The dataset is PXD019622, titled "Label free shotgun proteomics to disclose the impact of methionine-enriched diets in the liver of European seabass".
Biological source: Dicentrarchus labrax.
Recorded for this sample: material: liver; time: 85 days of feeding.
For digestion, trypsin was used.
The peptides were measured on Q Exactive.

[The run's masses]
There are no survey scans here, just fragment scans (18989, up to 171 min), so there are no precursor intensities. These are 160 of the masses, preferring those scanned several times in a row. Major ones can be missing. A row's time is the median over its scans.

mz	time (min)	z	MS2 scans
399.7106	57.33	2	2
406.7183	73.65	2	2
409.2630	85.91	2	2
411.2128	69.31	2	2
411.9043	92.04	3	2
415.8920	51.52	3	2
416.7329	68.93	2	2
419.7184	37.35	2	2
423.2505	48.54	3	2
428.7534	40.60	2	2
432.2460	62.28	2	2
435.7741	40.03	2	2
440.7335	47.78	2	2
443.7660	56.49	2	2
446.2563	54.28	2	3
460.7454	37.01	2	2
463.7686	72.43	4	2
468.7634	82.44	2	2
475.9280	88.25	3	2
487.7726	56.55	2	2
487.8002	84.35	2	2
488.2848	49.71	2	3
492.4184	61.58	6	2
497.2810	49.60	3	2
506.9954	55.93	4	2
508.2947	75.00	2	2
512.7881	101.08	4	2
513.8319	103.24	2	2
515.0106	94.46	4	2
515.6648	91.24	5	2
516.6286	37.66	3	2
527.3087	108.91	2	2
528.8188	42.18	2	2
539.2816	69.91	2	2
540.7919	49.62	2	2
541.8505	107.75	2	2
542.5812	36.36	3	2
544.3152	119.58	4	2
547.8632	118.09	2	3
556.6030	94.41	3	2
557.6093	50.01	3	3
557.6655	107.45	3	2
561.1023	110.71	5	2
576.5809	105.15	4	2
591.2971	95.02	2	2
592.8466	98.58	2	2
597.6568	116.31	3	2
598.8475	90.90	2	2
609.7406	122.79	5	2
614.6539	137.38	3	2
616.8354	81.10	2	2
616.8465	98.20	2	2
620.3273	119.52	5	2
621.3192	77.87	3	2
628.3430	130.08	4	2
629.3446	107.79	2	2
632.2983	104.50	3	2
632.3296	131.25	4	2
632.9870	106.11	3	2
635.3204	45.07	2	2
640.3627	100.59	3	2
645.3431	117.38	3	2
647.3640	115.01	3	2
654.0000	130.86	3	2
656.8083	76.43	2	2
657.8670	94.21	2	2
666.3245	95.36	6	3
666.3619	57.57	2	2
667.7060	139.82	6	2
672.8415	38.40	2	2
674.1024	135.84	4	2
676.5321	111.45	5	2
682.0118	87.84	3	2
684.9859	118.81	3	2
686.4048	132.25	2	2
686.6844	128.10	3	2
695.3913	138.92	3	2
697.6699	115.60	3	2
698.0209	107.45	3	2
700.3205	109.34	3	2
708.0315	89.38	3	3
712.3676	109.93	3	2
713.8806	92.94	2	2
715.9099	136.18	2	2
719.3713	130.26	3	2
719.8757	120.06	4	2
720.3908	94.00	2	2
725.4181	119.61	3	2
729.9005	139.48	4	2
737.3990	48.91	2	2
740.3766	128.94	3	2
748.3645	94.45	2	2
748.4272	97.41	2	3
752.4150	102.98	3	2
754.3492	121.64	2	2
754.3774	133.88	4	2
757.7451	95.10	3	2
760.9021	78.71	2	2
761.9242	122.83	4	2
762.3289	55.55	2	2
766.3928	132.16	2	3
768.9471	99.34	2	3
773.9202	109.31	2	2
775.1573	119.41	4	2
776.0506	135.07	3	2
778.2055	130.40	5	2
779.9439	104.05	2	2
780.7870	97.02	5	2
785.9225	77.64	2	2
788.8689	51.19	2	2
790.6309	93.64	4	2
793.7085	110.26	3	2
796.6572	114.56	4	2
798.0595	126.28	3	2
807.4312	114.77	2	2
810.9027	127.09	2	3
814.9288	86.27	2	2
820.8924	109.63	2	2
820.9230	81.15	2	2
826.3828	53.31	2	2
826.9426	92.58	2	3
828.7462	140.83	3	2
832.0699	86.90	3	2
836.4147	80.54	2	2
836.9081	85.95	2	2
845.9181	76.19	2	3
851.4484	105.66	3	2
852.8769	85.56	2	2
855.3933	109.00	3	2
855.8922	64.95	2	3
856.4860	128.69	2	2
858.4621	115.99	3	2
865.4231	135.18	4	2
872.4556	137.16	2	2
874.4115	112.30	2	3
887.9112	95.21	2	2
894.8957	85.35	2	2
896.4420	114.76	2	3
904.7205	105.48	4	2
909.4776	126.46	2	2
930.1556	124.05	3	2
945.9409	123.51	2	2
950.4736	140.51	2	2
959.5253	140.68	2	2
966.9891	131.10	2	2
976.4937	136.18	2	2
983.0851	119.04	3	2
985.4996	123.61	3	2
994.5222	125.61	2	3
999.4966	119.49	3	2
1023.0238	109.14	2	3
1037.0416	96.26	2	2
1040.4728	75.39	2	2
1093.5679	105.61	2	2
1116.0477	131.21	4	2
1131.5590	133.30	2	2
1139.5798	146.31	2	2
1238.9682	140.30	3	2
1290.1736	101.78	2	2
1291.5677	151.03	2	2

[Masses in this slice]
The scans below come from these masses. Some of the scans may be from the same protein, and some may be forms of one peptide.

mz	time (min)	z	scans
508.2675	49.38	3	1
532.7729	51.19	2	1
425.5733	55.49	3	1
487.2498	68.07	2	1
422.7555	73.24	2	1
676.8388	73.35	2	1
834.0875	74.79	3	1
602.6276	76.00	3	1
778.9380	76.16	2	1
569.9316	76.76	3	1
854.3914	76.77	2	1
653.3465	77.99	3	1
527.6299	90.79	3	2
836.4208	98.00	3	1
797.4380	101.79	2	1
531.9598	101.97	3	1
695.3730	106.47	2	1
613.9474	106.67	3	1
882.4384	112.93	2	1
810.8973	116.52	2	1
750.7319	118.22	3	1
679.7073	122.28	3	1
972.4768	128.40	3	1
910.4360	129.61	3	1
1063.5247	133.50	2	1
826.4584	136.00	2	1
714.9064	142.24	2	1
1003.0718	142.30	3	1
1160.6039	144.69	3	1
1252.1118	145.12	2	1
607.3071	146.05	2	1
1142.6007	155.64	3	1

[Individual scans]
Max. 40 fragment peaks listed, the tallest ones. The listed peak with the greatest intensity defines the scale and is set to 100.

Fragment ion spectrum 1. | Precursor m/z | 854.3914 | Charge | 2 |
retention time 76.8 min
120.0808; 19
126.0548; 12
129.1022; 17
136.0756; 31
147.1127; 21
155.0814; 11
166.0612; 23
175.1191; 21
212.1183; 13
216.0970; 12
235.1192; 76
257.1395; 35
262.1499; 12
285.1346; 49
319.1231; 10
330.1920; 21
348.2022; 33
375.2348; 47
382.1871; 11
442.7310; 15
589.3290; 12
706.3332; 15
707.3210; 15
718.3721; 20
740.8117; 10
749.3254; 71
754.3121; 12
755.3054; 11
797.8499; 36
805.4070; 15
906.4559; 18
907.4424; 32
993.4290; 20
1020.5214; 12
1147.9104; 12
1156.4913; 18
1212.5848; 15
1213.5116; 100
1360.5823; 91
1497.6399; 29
Fragment ions:
mz,ion
120.0808,immonium F
136.0756,immonium Y
175.1191,y1
235.1192,int. PH
257.1395,int. HF-CO
262.1499,y2
285.1346,int. HF
330.1920,b3-H2O
348.2022,b3
375.2348,y3
382.1871,int. PHF
589.3290,y5
718.3721,y6
740.8117,y12-NH3++
749.3254,y12++
797.8499,y13++
993.4290,y8
1156.4913,y9
1213.5116,y10
1360.5823,y11
1497.6399,y12
Call: IPHFGYC[Carbamidomethyl]DEVDLSR
Certainty: firm, 99%

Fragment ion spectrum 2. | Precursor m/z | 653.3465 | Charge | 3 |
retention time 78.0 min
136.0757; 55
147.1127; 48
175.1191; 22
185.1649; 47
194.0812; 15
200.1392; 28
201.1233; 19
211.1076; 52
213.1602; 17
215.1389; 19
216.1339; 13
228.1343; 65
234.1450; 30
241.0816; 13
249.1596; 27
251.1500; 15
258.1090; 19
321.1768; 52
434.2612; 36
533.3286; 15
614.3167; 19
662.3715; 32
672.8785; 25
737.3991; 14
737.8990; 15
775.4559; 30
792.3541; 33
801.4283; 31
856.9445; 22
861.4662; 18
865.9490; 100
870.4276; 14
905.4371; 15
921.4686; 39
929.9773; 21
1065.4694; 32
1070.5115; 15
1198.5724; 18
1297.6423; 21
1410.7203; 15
Fragment ions:
mz,ion
147.1127,y1
185.1649,int. VL-CO
200.1392,a2
201.1233,int. LS
211.1076,b2-NH3
213.1602,int. VL
216.1339,y2-H2O
228.1343,b2
234.1450,y2
258.1090,int. QE
321.1768,y3
434.2612,y4
533.3286,y5
672.8785,y12++
737.3991,y13++
737.8990,y13++ isotope
801.4283,y14++
856.9445,y15-H2O++
861.4662,y8
865.9490,y15++
921.4686,y16-NH3++
929.9773,y16++
1297.6423,b11
Call: VQEQELRVDAEQVLSSK
Certainty: firm, 99%

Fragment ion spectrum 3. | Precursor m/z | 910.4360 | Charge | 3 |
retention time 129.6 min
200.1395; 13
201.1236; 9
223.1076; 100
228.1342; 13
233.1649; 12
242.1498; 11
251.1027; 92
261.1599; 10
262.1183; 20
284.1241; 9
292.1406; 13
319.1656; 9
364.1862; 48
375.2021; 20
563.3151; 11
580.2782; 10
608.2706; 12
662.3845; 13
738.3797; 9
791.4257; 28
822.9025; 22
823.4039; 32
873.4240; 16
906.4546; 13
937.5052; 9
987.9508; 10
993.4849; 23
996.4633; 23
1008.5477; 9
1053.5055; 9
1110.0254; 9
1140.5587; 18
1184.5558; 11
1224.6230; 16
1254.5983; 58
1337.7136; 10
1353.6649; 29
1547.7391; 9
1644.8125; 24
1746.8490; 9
Fragment ions:
mz,ion
200.1395,int. NI-CO
201.1236,int. VT
223.1076,a2
228.1342,int. NI
233.1649,int. LF-CO
251.1027,b2
261.1599,int. LF
262.1183,int. FN
292.1406,int. PGH
364.1862,b3
375.2021,int. LFN
563.3151,y5
608.2706,b5-NH3
662.3845,y6
738.3797,b6
791.4257,y7
822.9025,y15++
823.4039,y15++ isotope
873.4240,y16++
906.4546,y8
987.9508,y18-NH3++
993.4849,y9
996.4633,y18++
1110.0254,y20++
1140.5587,y10
1254.5983,y11
1353.6649,y12
1547.7391,y14
1644.8125,y15
Call: SYLFNIMDTPGHVNFSDEVTSSIR
Certainty: firm, 99%

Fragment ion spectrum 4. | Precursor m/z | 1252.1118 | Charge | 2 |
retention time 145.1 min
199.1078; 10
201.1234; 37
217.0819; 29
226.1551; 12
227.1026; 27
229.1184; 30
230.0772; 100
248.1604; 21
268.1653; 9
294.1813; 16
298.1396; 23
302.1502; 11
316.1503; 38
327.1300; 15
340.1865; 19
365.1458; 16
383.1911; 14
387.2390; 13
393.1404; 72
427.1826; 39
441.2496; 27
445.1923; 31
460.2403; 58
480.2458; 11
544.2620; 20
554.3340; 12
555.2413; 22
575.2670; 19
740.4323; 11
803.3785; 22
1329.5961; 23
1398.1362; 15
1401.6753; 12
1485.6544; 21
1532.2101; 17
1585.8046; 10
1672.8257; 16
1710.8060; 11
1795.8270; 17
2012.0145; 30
Fragment ions:
mz,ion
230.0772,b2
248.1604,y2
340.1865,int. PEI
365.1458,a3
393.1404,b3
427.1826,int. VDPD
460.2403,y4
575.2670,y5
803.3785,y7
1401.6753,y12
1585.8046,y14
1672.8257,y15
2012.0145,y18
Call: DNYVPEISALDQELIEVDPDTK
Certainty: good, 90%
Further peaks fit a co-eluting peptide: DISEVFPGIPDNLDAAVEC[Carbamidomethyl]PKPEC[Carbamidomethyl]DEDSVIFFK/3 at m/z 1251.59, with b2 229.1184, y2 294.1813, b3 316.1503, y3 441.2496, b4 445.1923, b5 544.2620, y4 554.3340, y6 740.4323, y12 1485.6544, y14 1710.8060

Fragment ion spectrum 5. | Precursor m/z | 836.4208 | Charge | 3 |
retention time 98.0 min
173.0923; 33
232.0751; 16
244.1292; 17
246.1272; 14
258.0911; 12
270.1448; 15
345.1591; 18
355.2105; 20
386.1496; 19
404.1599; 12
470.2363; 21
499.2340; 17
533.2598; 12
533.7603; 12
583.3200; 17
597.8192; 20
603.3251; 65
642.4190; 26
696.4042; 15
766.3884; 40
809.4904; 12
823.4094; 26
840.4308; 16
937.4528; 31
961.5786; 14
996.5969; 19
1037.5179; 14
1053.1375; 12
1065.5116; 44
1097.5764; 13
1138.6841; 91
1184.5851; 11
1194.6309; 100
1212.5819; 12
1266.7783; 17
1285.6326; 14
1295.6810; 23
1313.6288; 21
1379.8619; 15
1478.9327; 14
Fragment ions:
mz,ion
258.0911,int. PC[Carbamidomethyl]
355.2105,y3
386.1496,int. PC[Carbamidomethyl]Q
470.2363,y4
499.2340,int. PC[Carbamidomethyl]QL
533.2598,b9++
533.7603,b9++ isotope
583.3200,y5
597.8192,y10++
603.3251,b5
696.4042,y6
766.3884,b6
809.4904,y7
823.4094,b7
937.4528,b8
1037.5179,a9
1065.5116,b9
1097.5764,y9
1184.5851,a10
1194.6309,y10
1212.5819,b10
1285.6326,a11
1295.6810,y11
1313.6288,b11
Call: RFEAVYGNQFTPC[Carbamidomethyl]QLLLDHAK
Certainty: firm, 99%
Further peaks fit a co-eluting peptide: TAAC[Carbamidomethyl]LAAGNTVVLKPAQVTPLTALK/3 at m/z 836.81, with b2 173.0923, b3 244.1292, b4 404.1599, y6 642.4190, y11 1138.6841, y12 1266.7783, y13 1379.8619, y14 1478.9327

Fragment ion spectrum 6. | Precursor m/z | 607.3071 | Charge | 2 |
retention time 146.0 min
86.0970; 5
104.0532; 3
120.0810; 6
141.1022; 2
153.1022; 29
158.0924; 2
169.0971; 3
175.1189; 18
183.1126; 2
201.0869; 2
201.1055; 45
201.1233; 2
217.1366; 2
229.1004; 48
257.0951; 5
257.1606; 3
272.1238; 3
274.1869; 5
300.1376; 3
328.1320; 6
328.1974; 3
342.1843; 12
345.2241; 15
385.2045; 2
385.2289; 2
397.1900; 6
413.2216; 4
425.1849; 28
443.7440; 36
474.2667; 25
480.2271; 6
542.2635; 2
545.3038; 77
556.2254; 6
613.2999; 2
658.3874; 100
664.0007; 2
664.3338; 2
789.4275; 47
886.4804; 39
Fragment ions:
mz,ion
86.0970,immonium L/I
104.0532,immonium M
141.1022,int. AP-CO
158.0924,y1-NH3
169.0971,int. AP
175.1189,y1
201.0869,int. AE
229.1004,a2
257.0951,b2
257.1606,y2-NH3
272.1238,int. AEA
274.1869,y2
300.1376,a3
328.1320,b3
328.1974,y3-NH3
342.1843,int. PML
345.2241,y3
385.2045,int. LAEA
397.1900,a4
413.2216,int. LAPM
425.1849,b4
443.7440,y8++
474.2667,y4
542.2635,int. PMLAE
545.3038,y5
556.2254,b5
613.2999,int. PMLAEA
658.3874,y6
789.4275,y7
886.4804,y8
Call: C[Pyro-carbamidomethyl]LAPMLAEAVR
Certainty: fair, 75%

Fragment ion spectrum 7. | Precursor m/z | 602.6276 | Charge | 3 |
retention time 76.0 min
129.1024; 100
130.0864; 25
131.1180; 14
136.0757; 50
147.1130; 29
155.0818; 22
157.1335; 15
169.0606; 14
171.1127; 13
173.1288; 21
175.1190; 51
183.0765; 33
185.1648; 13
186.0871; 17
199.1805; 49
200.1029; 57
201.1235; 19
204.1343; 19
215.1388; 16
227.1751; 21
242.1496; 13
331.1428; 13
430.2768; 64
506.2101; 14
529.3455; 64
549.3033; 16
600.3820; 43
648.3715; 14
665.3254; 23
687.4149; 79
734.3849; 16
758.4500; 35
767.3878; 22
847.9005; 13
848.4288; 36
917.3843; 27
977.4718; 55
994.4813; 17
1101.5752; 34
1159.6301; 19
Fragment ions:
mz,ion
171.1127,int. AV
175.1190,y1
183.0765,b2-NH3
200.1029,b2
242.1496,int. AVA
331.1428,b3
430.2768,y4
506.2101,int. MMKD
529.3455,y5
600.3820,y6
687.4149,y7
758.4500,y8
917.3843,b8
1101.5752,y11
Call: AQMMKDPDMASAVAAIR
Certainty: firm, 99%

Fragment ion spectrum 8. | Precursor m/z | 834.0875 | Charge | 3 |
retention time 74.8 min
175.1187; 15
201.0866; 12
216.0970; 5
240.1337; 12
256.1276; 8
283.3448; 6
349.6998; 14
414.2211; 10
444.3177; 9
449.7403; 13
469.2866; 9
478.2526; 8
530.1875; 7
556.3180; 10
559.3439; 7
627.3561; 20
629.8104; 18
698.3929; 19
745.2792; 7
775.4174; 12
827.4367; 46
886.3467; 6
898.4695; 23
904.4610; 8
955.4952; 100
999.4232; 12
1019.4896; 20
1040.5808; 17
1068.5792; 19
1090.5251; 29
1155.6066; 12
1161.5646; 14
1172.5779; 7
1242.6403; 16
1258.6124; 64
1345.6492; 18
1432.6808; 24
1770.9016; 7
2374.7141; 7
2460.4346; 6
Fragment ions:
mz,ion
201.0866,int. AE
240.1337,int. PAA
256.1276,int. SPA
349.6998,b8++
414.2211,b9++
444.3177,y4
449.7403,b10++
469.2866,b5
478.2526,b11++
556.3180,b6
559.3439,y5
627.3561,b7
629.8104,y12++
698.3929,b8
775.4174,y7
827.4367,b9
898.4695,b10
904.4610,y8
955.4952,b11
1019.4896,y9
1040.5808,a12
1068.5792,b12
1090.5251,y10
1155.6066,b13
1161.5646,y11
1172.5779,y25++
1242.6403,b14
1258.6124,y12
1345.6492,y13
1432.6808,y14
Call: RAAVASAAEAGISSPAADESEDALLK
Certainty: firm, 99%

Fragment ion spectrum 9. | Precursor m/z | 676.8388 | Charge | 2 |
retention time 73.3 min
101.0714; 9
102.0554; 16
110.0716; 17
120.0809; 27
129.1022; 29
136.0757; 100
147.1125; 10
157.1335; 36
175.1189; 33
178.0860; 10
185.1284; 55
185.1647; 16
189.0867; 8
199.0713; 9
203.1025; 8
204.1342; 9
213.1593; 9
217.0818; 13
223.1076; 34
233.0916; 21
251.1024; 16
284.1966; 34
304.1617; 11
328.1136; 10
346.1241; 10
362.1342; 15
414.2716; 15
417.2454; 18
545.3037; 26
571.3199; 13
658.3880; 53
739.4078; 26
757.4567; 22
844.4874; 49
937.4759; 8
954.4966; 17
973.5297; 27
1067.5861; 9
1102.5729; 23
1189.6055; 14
Fragment ions:
mz,ion
101.0714,immonium Q
102.0554,immonium E
136.0757,immonium Y
175.1189,y1
185.1647,int. VL-CO
189.0867,int. SE-CO
199.0713,int. SE-H2O
213.1593,int. VL
217.0818,int. SE
223.1076,a2
233.0916,b2-H2O
251.1024,b2
304.1617,y2
328.1136,int. SEE-H2O
346.1241,int. SEE
362.1342,b3-H2O
417.2454,y3
545.3037,y4
658.3880,y5
757.4567,y6
844.4874,y7
973.5297,y8
1102.5729,y9
1189.6055,y10
Call: YSEESVLQLER
Certainty: firm, 99%
Further peaks fit a co-eluting peptide: AIVINTPNNPLGK/2 at m/z 675.89, with y1 147.1125, b2 185.1284, y2 204.1342, b3 284.1966, y4 414.2716, y7 739.4078, y9 954.4966, y10 1067.5861

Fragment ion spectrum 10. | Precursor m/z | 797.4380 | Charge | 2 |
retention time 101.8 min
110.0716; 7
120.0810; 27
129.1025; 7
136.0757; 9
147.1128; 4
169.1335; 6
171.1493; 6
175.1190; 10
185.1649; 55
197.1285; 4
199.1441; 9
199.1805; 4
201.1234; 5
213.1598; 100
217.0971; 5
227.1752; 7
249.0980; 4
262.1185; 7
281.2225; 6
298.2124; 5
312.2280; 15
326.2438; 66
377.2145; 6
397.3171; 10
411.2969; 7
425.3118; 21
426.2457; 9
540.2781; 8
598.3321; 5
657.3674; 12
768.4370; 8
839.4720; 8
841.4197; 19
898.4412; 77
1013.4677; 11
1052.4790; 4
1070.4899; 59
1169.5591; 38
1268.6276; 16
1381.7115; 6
Fragment ions:
mz,ion
120.0810,immonium F
136.0757,immonium Y
171.1493,int. VV-CO
175.1190,y1
185.1649,a2
199.1441,int. VV
199.1805,int. II-CO
213.1598,b2
227.1752,int. II
312.2280,int. IVV
326.2438,b3
377.2145,y3
397.3171,a4
425.3118,b4
540.2781,y4
841.4197,y7
898.4412,y8
1013.4677,y9
1052.4790,y10-H2O
1070.4899,y10
1169.5591,y11
1268.6276,y12
1381.7115,y13
Call: VIIVVGDGPGFYTTR
Certainty: firm, 99%

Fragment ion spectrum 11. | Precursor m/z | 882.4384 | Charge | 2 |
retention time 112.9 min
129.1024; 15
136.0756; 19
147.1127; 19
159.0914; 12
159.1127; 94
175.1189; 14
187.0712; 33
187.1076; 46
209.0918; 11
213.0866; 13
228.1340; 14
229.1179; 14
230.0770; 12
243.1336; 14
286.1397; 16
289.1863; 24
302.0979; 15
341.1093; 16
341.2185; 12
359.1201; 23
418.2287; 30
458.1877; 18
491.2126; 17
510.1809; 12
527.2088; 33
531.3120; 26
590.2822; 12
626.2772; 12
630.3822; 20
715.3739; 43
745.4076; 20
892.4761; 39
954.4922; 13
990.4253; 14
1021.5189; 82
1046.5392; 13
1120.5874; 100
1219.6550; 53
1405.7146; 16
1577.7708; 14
Fragment ions:
mz,ion
129.1024,y1-H2O
147.1127,y1
159.1127,a2
187.0712,int. GE
187.1076,b2
229.1179,int. EV
230.0770,int. GDG
243.1336,int. IE
286.1397,int. GEV
289.1863,y3
302.0979,int. DGE
359.1201,int. GDGE
418.2287,y4
491.2126,int. VEFD
527.2088,b6-H2O
531.3120,y5
626.2772,b7-H2O
630.3822,y6
745.4076,y7
892.4761,y8
1021.5189,y9
1120.5874,y10
1219.6550,y11
1405.7146,y13
1577.7708,y15
Call: SVGDGEVVEFDVIEAAK
Certainty: firm, 99%

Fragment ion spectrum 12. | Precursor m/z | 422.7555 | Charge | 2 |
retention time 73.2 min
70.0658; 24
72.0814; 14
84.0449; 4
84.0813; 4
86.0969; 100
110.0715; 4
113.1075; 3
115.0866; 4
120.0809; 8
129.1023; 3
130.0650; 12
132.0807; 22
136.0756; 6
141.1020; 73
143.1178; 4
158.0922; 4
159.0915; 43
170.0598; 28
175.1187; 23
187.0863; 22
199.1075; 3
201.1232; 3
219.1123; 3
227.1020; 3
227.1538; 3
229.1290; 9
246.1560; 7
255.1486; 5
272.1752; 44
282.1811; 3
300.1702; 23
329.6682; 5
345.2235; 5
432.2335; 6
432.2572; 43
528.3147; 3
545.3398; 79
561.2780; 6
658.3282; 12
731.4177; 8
Fragment ions:
mz,ion
72.0814,immonium V
86.0969,immonium L/I
158.0922,y1-NH3
159.0915,immonium W
175.1187,y1
201.1232,int. IS
229.1290,y2-NH3
246.1560,y2
272.1752,a2
300.1702,b2
345.2235,y3
432.2572,y4
528.3147,y5-NH3
545.3398,y5
731.4177,y6
Call: LWISVAR
Certainty: firm, 99%

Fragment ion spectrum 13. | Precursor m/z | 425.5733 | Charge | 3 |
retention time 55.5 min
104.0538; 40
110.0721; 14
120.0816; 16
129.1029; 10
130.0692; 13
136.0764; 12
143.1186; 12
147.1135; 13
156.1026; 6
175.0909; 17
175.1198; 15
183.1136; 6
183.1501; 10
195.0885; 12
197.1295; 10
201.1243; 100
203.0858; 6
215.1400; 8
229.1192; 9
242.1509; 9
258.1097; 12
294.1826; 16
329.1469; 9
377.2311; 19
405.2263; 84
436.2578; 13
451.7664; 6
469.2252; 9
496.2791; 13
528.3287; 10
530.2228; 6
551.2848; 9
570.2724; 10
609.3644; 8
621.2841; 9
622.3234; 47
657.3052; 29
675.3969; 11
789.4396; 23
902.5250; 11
Fragment ions:
mz,ion
104.0538,immonium M
120.0816,immonium F
129.1029,y1-H2O
147.1135,y1
175.0909,a2
203.0858,b2
242.1509,int. AGI
451.7664,y7++
528.3287,y4
675.3969,y5
789.4396,y6
902.5250,y7
Call: MAGIINFQRPK
Certainty: firm, 99%
Further peaks fit a co-eluting peptide: HGPIPLSTYMR/3 at m/z 424.56, with y1 175.1198, b2 195.0885, b4 405.2263, y3 469.2252, y4 570.2724, y5 657.3052

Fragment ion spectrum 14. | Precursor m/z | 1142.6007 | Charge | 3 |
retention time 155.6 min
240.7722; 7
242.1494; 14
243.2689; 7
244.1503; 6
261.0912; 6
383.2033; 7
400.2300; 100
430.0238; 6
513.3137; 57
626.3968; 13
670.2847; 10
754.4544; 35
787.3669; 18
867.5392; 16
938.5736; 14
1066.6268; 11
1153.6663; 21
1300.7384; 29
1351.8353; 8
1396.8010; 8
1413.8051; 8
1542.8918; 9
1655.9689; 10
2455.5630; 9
Fragment ions:
mz,ion
242.1494,int. LQ
261.0912,int. EM
383.2033,y3-NH3
400.2300,y3
513.3137,y4
626.3968,y5
670.2847,b6-H2O
754.4544,y6
787.3669,b7
867.5392,y7
938.5736,y8
1066.6268,y9
1153.6663,y10
1300.7384,y11
1396.8010,y12-NH3
1413.8051,y12
Call: ELEMQGVSAAEAGDLQAALQLFSQAIQILPQR
Certainty: good, 90%

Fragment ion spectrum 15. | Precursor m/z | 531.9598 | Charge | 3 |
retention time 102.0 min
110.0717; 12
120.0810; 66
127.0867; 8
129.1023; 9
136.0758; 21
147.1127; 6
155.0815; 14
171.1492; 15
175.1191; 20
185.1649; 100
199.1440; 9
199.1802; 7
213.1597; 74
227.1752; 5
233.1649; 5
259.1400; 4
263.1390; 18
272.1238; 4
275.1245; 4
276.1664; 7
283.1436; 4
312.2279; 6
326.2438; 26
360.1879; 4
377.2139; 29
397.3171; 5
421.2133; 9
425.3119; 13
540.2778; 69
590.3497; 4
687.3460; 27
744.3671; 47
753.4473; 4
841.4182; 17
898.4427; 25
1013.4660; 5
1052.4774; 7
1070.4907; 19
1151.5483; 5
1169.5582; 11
The same neutral mass as scan 10, in a different charge state and at about the same time. The peaks in common include that scan's y1, y3, y4, y7, y8, y9, y10 and y11.
Fragment ions:
mz,ion
120.0810,immonium F
127.0867,int. GP-CO
136.0758,immonium Y
155.0815,int. GP
171.1492,int. VV-CO
175.1191,y1
185.1649,a2
199.1440,int. VV
199.1802,int. II-CO
213.1597,b2
227.1752,int. II
259.1400,y2-NH3
272.1238,int. VGD
276.1664,y2
312.2279,int. IVV
326.2438,b3
360.1879,y3-NH3
377.2139,y3
397.3171,a4
421.2133,y7++
425.3119,b4
540.2778,y4
687.3460,y5
744.3671,y6
753.4473,b8
841.4182,y7
898.4427,y8
1013.4660,y9
1052.4774,y10-H2O
1070.4907,y10
1151.5483,y11-H2O
1169.5582,y11
Call: VIIVVGDGPGFYTTR
Certainty: firm, 99%

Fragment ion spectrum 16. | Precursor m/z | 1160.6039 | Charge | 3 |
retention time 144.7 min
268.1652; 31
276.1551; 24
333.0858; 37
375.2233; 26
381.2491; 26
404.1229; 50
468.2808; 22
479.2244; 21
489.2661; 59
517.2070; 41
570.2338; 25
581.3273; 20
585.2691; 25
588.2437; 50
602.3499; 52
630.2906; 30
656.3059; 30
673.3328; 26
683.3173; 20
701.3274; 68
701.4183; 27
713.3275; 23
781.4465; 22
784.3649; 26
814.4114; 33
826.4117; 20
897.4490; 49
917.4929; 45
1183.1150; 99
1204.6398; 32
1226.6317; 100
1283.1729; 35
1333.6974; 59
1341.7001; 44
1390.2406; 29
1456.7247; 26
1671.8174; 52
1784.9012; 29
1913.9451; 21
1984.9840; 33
Fragment ions: nothing assigned
Call: not identified

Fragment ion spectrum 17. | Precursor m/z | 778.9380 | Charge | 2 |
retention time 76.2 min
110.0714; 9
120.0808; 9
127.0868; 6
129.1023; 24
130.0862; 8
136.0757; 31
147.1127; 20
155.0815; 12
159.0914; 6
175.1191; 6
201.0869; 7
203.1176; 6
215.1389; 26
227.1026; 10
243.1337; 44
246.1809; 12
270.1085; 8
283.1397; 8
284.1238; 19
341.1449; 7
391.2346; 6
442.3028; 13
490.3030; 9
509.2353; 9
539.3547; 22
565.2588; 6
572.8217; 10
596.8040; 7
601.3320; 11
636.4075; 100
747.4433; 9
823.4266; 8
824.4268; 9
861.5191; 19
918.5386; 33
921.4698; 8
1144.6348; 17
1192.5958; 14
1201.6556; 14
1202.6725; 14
Fragment ions:
mz,ion
127.0868,int. GP-CO
129.1023,y1-H2O
130.0862,y1-NH3
147.1127,y1
155.0815,int. GP
215.1389,a2
227.1026,int. PE
243.1337,b2
246.1809,y2
283.1397,int. GPQ
284.1238,int. GPE
341.1449,int. GPEG
391.2346,int. PPPV
442.3028,y4
490.3030,int. PPPVV
509.2353,int. PEGPQ
539.3547,y5
572.8217,y11++
601.3320,y12++
636.4075,y6
747.4433,y7-NH3
861.5191,y8
918.5386,y9
921.4698,b9
1144.6348,y11
1201.6556,y12
Call: LELGPEGPQPPPVVK
Certainty: firm, 99%

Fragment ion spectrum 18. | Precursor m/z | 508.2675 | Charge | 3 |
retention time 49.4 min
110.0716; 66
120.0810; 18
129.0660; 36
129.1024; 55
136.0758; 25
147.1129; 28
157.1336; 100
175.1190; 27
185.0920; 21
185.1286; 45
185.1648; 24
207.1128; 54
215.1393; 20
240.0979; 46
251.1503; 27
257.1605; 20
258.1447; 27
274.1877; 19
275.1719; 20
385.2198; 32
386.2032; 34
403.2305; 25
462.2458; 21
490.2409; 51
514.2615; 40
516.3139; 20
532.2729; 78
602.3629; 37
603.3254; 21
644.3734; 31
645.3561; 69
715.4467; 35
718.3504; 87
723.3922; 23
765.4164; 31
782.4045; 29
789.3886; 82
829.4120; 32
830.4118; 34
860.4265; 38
Fragment ions:
mz,ion
110.0716,immonium H
129.1024,y1-H2O
147.1129,y1
157.1336,int. AL-CO
185.1286,int. AL
240.0979,b2-H2O
251.1503,int. IH
257.1605,y2-H2O
258.1447,y2-NH3
275.1719,y2
385.2198,y3-H2O
386.2032,y3-NH3
403.2305,y3
490.2409,b4-H2O
514.2615,y4-H2O
532.2729,y4
603.3254,b5-H2O
645.3561,y5
718.3504,b6-H2O
789.3886,b7-H2O
860.4265,b8-H2O
Call: EQIHIDAALEQQK
Certainty: good, 90%

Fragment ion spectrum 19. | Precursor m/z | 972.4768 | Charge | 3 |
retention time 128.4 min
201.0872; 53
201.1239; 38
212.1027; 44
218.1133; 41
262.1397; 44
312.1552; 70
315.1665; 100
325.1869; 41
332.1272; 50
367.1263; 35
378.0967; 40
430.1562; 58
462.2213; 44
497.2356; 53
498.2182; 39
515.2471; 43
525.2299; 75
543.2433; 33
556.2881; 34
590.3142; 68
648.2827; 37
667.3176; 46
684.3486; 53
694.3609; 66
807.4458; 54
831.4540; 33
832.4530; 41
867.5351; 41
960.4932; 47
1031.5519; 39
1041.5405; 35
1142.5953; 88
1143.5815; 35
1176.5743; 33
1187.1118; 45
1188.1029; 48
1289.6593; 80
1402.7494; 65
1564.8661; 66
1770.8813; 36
Fragment ions:
mz,ion
201.0872,b2
201.1239,int. IS
315.1665,y3-H2O
332.1272,int. MAE
430.1562,b4
462.2213,y4
515.2471,a5
525.2299,b5-H2O
543.2433,b5
590.3142,y5
667.3176,b7-H2O
831.4540,y7
960.4932,y8
1041.5405,y18-H2O++
1142.5953,y20-H2O++
1187.1118,y21++
1289.6593,y11
1402.7494,y12
Call: EADNIAAMAELQQQISELEIQKEEGK
Certainty: good, 90%

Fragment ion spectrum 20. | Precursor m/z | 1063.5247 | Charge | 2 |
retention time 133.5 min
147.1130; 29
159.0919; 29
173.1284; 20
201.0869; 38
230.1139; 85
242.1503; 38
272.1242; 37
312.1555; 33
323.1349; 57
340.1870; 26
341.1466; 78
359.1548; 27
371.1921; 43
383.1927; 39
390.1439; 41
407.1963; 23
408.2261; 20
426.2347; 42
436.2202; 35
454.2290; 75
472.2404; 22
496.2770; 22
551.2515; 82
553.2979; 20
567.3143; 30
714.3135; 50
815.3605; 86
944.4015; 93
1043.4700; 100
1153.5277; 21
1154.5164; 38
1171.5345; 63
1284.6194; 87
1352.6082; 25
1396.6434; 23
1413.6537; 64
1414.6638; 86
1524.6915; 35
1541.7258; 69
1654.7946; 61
Fragment ions:
mz,ion
147.1130,y1
201.0869,b2
230.1139,int. AAS
242.1503,int. LQ
272.1242,b3
341.1466,b4-H2O
359.1548,b4
371.1921,int. LQE
407.1963,y3
454.2290,b5-H2O
472.2404,b5
551.2515,y5
567.3143,b6-H2O
714.3135,y6
815.3605,y7
944.4015,y8
1043.4700,y9
1153.5277,y10-H2O
1154.5164,y10-NH3
1171.5345,y10
1284.6194,y11
1396.6434,y12-NH3
1413.6537,y12
1414.6638,y12 isotope
1524.6915,y13-NH3
1541.7258,y13
1654.7946,y14
Call: EAASILQELQVETYGSMEK
Certainty: firm, 99%

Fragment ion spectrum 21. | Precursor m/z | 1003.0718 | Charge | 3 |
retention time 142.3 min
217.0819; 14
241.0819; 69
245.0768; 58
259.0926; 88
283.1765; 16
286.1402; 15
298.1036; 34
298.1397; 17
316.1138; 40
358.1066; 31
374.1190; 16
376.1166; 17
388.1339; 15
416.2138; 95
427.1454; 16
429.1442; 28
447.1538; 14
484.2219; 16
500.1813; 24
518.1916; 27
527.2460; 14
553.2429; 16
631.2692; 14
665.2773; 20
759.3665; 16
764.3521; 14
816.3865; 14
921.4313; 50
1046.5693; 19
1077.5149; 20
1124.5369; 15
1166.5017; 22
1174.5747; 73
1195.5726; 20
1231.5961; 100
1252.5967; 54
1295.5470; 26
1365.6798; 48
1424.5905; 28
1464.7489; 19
Fragment ions:
mz,ion
217.0819,a2
245.0768,b2
259.0926,y2-H2O
286.1402,int. EVG
316.1138,y3-H2O
358.1066,b3-H2O
374.1190,int. DEE
376.1166,b3
388.1339,int. EEE
429.1442,b4-H2O
447.1538,b4
500.1813,b5-H2O
518.1916,b5
631.2692,b6
1166.5017,b10
1295.5470,b11
1424.5905,b12
Call: EDMAALEKDYEEVGLDSFDEEEEGEE
Certainty: good, 90%

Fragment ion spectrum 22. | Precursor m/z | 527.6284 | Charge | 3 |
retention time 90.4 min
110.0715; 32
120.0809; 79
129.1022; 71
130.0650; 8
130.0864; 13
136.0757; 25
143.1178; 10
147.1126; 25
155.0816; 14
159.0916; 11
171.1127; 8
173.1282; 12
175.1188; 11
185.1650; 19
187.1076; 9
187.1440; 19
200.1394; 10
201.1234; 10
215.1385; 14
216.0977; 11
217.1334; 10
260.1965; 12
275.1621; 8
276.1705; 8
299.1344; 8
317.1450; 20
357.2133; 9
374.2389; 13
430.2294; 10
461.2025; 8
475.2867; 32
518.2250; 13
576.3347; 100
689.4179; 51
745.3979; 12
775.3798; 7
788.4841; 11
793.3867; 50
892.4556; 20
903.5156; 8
Fragment ions:
mz,ion
120.0809,immonium F
129.1022,y1-H2O
130.0864,y1-NH3
147.1126,y1
155.0816,int. GP
187.1440,int. IT-CO
215.1385,int. IT
216.0977,int. TN
260.1965,y2
276.1705,b2
299.1344,int. TTN-H2O
317.1450,int. TTN
357.2133,y3-NH3
374.2389,y3
430.2294,int. ITTN
461.2025,int. PFTD
475.2867,y4
576.3347,y5
689.4179,y6
775.3798,b7-H2O
788.4841,y7
793.3867,b7
892.4556,b8
903.5156,y8
Call: FKGPFTDVITTNLK
Certainty: firm, 99%

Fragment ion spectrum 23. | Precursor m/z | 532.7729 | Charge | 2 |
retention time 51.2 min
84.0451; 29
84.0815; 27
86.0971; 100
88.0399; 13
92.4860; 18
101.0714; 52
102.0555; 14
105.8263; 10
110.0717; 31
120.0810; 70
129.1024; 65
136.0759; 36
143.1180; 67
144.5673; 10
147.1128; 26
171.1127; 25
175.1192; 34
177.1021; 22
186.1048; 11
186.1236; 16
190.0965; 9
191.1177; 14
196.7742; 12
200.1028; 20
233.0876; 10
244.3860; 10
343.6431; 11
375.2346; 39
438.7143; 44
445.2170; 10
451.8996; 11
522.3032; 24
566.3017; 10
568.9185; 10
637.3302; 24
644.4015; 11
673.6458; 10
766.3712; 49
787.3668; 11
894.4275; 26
Fragment ions:
mz,ion
84.0451,immonium E-H2O
86.0971,immonium L/I
88.0399,immonium D
101.0714,immonium Q
102.0555,immonium E
120.0810,immonium F
143.1180,a2
171.1127,b2
175.1192,y1
200.1028,int. AQ
375.2346,y3
438.7143,y7-H2O++
522.3032,y4
637.3302,y5
766.3712,y6
894.4275,y7
Call: VAQEDFSLR
Certainty: firm, 99%

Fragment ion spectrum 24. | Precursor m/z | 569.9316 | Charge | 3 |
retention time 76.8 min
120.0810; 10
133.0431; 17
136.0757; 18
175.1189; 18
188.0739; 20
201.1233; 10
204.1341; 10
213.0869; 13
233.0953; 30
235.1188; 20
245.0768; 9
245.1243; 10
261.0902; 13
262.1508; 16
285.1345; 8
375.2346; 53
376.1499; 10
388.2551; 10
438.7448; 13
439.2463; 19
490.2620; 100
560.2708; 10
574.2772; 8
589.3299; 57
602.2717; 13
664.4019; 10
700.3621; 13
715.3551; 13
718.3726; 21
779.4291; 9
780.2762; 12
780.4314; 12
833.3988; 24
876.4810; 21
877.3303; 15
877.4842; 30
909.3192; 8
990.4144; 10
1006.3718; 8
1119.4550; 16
Same neutral mass as scan 1, at another charge and at about the same time. Shared peaks include that scan's y1, y2, y3, y5 and y6.
Fragment ions:
mz,ion
120.0810,immonium F
133.0431,immonium C(cam)
136.0757,immonium Y
175.1189,y1
201.1233,int. LS
235.1188,int. PH
245.0768,int. DE
245.1243,y2-NH3
262.1508,y2
285.1345,int. HF
375.2346,y3
490.2620,y4
589.3299,y5
602.2717,int. PHFGY
700.3621,y6-H2O
715.3551,b6
718.3726,y6
833.3988,y7
990.4144,b8
1119.4550,b9
Call: IPHFGYC[Carbamidomethyl]DEVDLSR
Certainty: firm, 99%
Further peaks fit a co-eluting peptide: MEPDYLALGK/2 at m/z 568.79, with y2 204.1341, b2 261.0902, y4 388.2551, y6 664.4019, y7 779.4291, y8 876.4810

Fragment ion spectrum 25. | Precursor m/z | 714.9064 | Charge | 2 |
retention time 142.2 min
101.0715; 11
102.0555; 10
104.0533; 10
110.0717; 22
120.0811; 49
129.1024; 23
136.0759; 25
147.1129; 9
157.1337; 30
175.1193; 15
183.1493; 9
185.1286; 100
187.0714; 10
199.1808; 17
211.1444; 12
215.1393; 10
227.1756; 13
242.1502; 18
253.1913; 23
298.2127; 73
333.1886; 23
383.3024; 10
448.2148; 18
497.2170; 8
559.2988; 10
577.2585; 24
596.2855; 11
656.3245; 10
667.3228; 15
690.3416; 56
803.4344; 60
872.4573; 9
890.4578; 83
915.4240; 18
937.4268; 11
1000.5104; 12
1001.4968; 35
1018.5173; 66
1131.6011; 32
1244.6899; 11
Fragment ions:
mz,ion
101.0715,immonium Q
102.0555,immonium E
157.1337,a2
175.1193,y1
185.1286,b2
187.0714,int. DA
199.1808,int. LL-CO
227.1756,int. LL
242.1502,int. LQ
298.2127,b3
333.1886,y3
448.2148,y4
577.2585,y5
690.3416,y6
803.4344,y7
890.4578,y8
1000.5104,y9-H2O
1001.4968,y9-NH3
1018.5173,y9
1131.6011,y10
1244.6899,y11
Call: IALLQSLLEDASR
Certainty: firm, 99%

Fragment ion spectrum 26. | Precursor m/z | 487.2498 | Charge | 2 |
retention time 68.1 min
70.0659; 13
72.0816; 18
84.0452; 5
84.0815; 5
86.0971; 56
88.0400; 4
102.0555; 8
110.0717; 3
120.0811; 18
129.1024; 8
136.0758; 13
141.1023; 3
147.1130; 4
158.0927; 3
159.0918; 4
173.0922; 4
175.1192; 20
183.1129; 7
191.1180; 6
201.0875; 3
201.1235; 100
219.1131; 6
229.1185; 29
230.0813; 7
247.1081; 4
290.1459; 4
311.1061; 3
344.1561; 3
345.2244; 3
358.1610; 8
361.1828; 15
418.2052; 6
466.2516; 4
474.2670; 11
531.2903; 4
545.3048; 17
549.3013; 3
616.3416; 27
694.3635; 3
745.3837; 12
Fragment ions:
mz,ion
84.0452,immonium E-H2O
86.0971,immonium L/I
88.0400,a1
102.0555,immonium E
158.0927,y1-NH3
173.0922,int. EA-CO
175.1192,y1
201.0875,int. EA
201.1235,a2
229.1185,b2
290.1459,y2
344.1561,y3-NH3
358.1610,b3
361.1828,y3
474.2670,y4
545.3048,y5
616.3416,y6
745.3837,y7
Call: DLEAALADR
Certainty: firm, 99%

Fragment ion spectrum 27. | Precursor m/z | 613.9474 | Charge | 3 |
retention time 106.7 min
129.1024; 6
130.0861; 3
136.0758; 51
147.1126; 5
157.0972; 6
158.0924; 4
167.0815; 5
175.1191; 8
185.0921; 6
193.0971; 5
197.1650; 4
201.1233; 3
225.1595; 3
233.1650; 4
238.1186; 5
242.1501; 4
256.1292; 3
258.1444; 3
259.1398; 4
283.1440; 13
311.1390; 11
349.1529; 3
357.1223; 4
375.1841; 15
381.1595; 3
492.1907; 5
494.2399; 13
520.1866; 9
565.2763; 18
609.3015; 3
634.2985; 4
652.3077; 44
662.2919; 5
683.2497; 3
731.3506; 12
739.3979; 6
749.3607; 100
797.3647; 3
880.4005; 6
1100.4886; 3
Fragment ions:
mz,ion
136.0758,immonium Y
157.0972,int. PS-CO
158.0924,y1-NH3
167.0815,int. PS-H2O
175.1191,y1
185.0921,int. PS
238.1186,int. PSA-H2O
242.1501,int. IQ
256.1292,int. PSA
259.1398,y2-NH3
283.1440,y5++
311.1390,b2
375.1841,y7++
494.2399,y4
565.2763,y5
609.3015,b5
634.2985,y6-H2O
652.3077,y6
731.3506,y7-H2O
749.3607,y7
797.3647,b7
880.4005,y8
1100.4886,y10
Call: YFIQGMGYMPSASMTR
Certainty: firm, 98%

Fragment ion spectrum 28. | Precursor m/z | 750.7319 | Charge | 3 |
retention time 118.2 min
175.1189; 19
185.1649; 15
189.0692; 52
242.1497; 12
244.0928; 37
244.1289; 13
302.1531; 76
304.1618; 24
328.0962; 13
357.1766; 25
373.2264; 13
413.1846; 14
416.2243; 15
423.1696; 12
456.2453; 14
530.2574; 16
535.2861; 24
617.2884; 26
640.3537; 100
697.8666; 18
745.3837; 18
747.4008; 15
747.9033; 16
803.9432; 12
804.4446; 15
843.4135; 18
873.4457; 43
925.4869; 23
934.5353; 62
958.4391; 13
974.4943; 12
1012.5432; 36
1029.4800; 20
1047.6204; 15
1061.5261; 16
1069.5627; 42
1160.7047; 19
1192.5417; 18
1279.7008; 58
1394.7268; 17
Fragment ions:
mz,ion
175.1189,y1
189.0692,b2
242.1497,int. QL
244.0928,int. DQ
302.1531,b3
304.1618,y2
357.1766,int. DQL
456.2453,int. LVDQ
530.2574,y4
535.2861,y10++
617.2884,y5
640.3537,y12++
697.8666,y13++
745.3837,y6
747.4008,y14++
747.9033,y14++ isotope
803.9432,y15++
804.4446,y15++ isotope
925.4869,y17++
1012.5432,y9
1069.5627,y10
1279.7008,y12
1394.7268,y13
Call: MGLVDQLVDPLGPGLKSPEER
Certainty: firm, 99%

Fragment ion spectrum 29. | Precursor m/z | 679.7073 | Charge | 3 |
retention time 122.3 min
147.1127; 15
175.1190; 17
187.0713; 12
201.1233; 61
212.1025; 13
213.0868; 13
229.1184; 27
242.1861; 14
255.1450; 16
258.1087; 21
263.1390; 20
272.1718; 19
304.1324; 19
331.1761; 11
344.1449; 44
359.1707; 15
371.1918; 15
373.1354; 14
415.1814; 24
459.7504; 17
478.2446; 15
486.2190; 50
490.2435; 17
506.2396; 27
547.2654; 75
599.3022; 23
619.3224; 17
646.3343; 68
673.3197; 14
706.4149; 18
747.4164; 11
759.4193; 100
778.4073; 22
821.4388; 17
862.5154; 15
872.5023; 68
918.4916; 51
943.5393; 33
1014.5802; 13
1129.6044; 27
Fragment ions:
mz,ion
147.1127,y1
242.1861,b2
459.7504,y8++
706.4149,y6
747.4164,b7
821.4388,y7
918.4916,y8
Call: LKPGGFFIGTTPDAFELVK
Certainty: good, 90%
Further peaks fit a co-eluting peptide: DIDAAILVGSMPR/2 at m/z 679.36, with y1 175.1190, b2 229.1184, y2 272.1718, b3 344.1449, b4 415.1814, b5 486.2190, y4 490.2435, y5 547.2654, b6 599.3022, y6 646.3343, y7 759.4193, y8 872.5023, y9 943.5393, y10 1014.5802, y11 1129.6044

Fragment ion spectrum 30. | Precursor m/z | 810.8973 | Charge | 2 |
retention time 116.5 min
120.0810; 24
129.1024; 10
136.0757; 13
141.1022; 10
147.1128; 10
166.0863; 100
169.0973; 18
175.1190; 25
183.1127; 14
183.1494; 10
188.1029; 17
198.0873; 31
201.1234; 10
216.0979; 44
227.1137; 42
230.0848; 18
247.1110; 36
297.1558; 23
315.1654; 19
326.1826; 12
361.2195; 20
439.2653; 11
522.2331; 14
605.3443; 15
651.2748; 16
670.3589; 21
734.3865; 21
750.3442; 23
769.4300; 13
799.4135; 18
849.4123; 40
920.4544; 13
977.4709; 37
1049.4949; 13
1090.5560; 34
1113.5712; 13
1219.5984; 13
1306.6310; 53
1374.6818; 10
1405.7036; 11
Fragment ions:
mz,ion
175.1190,y1
183.1127,int. TV-H2O
188.1029,a2
198.0873,b2-H2O
201.1234,int. TV
216.0979,b2
297.1558,b3-H2O
315.1654,b3
361.2195,y3
605.3443,y5
734.3865,y6
849.4123,y7
977.4709,y8
1090.5560,y9
1219.5984,y10
1306.6310,y11
1405.7036,y12
Call: NTVSELQDELMSVR
Certainty: firm, 99%

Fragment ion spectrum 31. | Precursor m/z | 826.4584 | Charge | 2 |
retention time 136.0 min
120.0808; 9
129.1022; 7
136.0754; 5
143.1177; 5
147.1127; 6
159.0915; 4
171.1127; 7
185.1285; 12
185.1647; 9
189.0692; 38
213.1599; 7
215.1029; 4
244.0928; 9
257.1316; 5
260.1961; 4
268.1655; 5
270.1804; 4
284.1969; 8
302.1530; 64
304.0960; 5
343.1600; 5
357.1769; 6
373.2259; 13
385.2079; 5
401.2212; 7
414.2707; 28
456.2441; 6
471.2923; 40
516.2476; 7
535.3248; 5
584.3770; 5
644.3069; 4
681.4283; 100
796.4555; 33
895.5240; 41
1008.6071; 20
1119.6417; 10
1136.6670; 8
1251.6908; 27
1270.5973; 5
Compared with scan 28, the neutral mass is about 598.27 Da lighter. Recurring here: scan 28's b2 and b3. Shifted by that mass: that scan's y6 to 147.1127 (y1 here), y9 to 414.2707 (y4 here), y10 to 471.2923 (y5 here), y12 to 681.4283 (y7 here), y13 to 796.4555 (y8 here).
Fragment ions:
mz,ion
129.1022,y1-H2O
143.1177,int. GL-CO
147.1127,y1
171.1127,int. GL
185.1647,int. LV-CO
189.0692,b2
213.1599,int. LV
215.1029,int. VD
244.0928,int. DQ
260.1961,y2
268.1655,int. PLG
270.1804,int. GLV
302.1530,b3
343.1600,int. VDQ
357.1769,int. DQL
373.2259,a4
385.2079,int. GLVD
401.2212,b4
414.2707,y4
456.2441,int. LVDQ
471.2923,y5
516.2476,b5
535.3248,int. PLGPGL
584.3770,y6
644.3069,b6
681.4283,y7
796.4555,y8
895.5240,y9
1008.6071,y10
1119.6417,y11-NH3
1136.6670,y11
1251.6908,y12
Call: MGLVDQLVDPLGPGLK
Certainty: firm, 99%

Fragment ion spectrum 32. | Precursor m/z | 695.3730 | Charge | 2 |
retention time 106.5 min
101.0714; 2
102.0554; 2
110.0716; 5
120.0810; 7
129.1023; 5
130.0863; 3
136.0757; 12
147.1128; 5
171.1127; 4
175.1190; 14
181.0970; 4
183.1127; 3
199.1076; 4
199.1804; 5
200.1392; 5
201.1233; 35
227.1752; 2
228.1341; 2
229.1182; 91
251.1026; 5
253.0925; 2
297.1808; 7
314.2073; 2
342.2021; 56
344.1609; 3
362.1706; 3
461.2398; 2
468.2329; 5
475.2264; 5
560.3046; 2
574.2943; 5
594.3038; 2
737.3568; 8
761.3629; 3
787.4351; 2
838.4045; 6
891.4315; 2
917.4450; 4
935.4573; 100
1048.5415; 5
Fragment ions:
mz,ion
136.0757,immonium Y
171.1127,int. VA
175.1190,y1
181.0970,int. PT-H2O
199.1076,int. PT
199.1804,int. LL-CO
201.1233,a2
227.1752,int. LL
229.1182,b2
314.2073,a3
342.2021,b3
344.1609,int. PTY-H2O
362.1706,int. PTY
461.2398,int. PTYV
468.2329,y8++
475.2264,y4
574.2943,y5
737.3568,y6
838.4045,y7
917.4450,y8-H2O
935.4573,y8
1048.5415,y9
Call: DLLIPTYVANDR
Certainty: firm, 99%

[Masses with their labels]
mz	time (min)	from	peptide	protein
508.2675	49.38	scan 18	EQIHIDAALEQQK	immt
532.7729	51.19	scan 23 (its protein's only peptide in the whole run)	VAQEDFSLR	25-hydroxycholesterol 7-alpha-hydroxylase (A0A8C4DWI2) (rests on one peptide)
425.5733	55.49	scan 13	MAGIINFQRPK	psmd12
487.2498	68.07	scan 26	DLEAALADR	immt
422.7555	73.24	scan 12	LWISVAR	eftud2
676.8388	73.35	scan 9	YSEESVLQLER	evi5b
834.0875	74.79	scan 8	RAAVASAAEAGISSPAADESEDALLK	26S proteasome non-ATPase regulatory subunit 4 (A0A8C4GSL8)
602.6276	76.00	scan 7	AQMMKDPDMASAVAAIR	Translation initiation factor eIF2B subunit alpha (A0A8C4F267)
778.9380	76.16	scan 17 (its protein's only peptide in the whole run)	LELGPEGPQPPPVVK	Ig-like domain-containing protein (A0A8C4DWP1) (rests on one peptide)
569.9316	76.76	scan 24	IPHFGYC[Carbamidomethyl]DEVDLSR	dbt
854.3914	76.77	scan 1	IPHFGYC[Carbamidomethyl]DEVDLSR	dbt
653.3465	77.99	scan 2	VQEQELRVDAEQVLSSK	immt
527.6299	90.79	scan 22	FKGPFTDVITTNLK	VAPA
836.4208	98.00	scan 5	RFEAVYGNQFTPC[Carbamidomethyl]QLLLDHAK	Trifunctional enzyme subunit alpha, mitochondrial (A0A8C4H9J1)
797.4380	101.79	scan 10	VIIVVGDGPGFYTTR	Trifunctional enzyme subunit alpha, mitochondrial (A0A8C4H9J1)
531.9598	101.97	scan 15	VIIVVGDGPGFYTTR	Trifunctional enzyme subunit alpha, mitochondrial (A0A8C4H9J1)
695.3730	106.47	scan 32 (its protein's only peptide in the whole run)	DLLIPTYVANDR	EXPERA domain-containing protein (A0A8P4KEX0) (rests on one peptide)
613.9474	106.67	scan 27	YFIQGMGYMPSASMTR	ndrg1a
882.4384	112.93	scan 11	SVGDGEVVEFDVIEAAK	Y-box binding protein 2 (A0A8P4GHT4)
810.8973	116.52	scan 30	NTVSELQDELMSVR	evi5b
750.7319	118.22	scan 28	MGLVDQLVDPLGPGLKSPEER	Trifunctional enzyme subunit alpha, mitochondrial (A0A8C4H9J1)
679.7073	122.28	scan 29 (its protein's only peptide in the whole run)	LKPGGFFIGTTPDAFELVK	mRNA (guanine-N(7))-methyltransferase (A0A8P4K1S4) (rests on one peptide)
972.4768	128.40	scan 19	EADNIAAMAELQQQISELEIQKEEGK	evi5b
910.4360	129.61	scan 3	SYLFNIMDTPGHVNFSDEVTSSIR	eftud2
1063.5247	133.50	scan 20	EAASILQELQVETYGSMEK	psmd12
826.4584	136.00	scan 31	MGLVDQLVDPLGPGLK	Trifunctional enzyme subunit alpha, mitochondrial (A0A8C4H9J1)
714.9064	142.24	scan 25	IALLQSLLEDASR	hook3
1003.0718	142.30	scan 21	EDMAALEKDYEEVGLDSFDEEEEGEE	Tubulin alpha chain (A0A8C4IV72)
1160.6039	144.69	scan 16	not assigned	-
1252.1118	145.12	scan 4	DNYVPEISALDQELIEVDPDTK	Small ribosomal subunit protein eS17 (A0A8C4I140)
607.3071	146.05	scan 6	C[Pyro-carbamidomethyl]LAPMLAEAVR (uncertain)	Trifunctional enzyme subunit alpha, mitochondrial (A0A8C4H9J1), if the peptide is right
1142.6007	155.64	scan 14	ELEMQGVSAAEAGDLQAALQLFSQAIQILPQR	ttc36

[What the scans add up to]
- Scans 2, 18 and 26: 3 peptides of MICOS complex subunit MIC60 (immt, A0A8C4DWH4). These scans cover residues 293-301, 438-450 and 512-528 of its 768 residues.
- Scans 3 and 12: 2 peptides of 116 kDa U5 small nuclear ribonucleoprotein component (eftud2, A0A8C4NSU7). These scans cover residues 196-219 and 529-535 of its 971 residues.
- Scans 5, 10, 15, 28 and 31: 4 peptides of Trifunctional enzyme subunit alpha, mitochondrial (A0A8C4H9J1). These scans cover residues 196-216, 516-530 and 716-736 of its 744 residues. Scan 6 may belong here too.
- Scans 9, 19 and 30: 3 peptides of Ecotropic viral integration site 5 (evi5b, A0A8C4GFT8). These scans cover residues 490-500, 592-605 and 689-714 of its 831 residues.
- Scans 13 and 20: 2 peptides of 26S proteasome non-ATPase regulatory subunit 12 (psmd12, A0A8C4HCX3). These scans cover residues 161-179 and 409-419 of its 456 residues.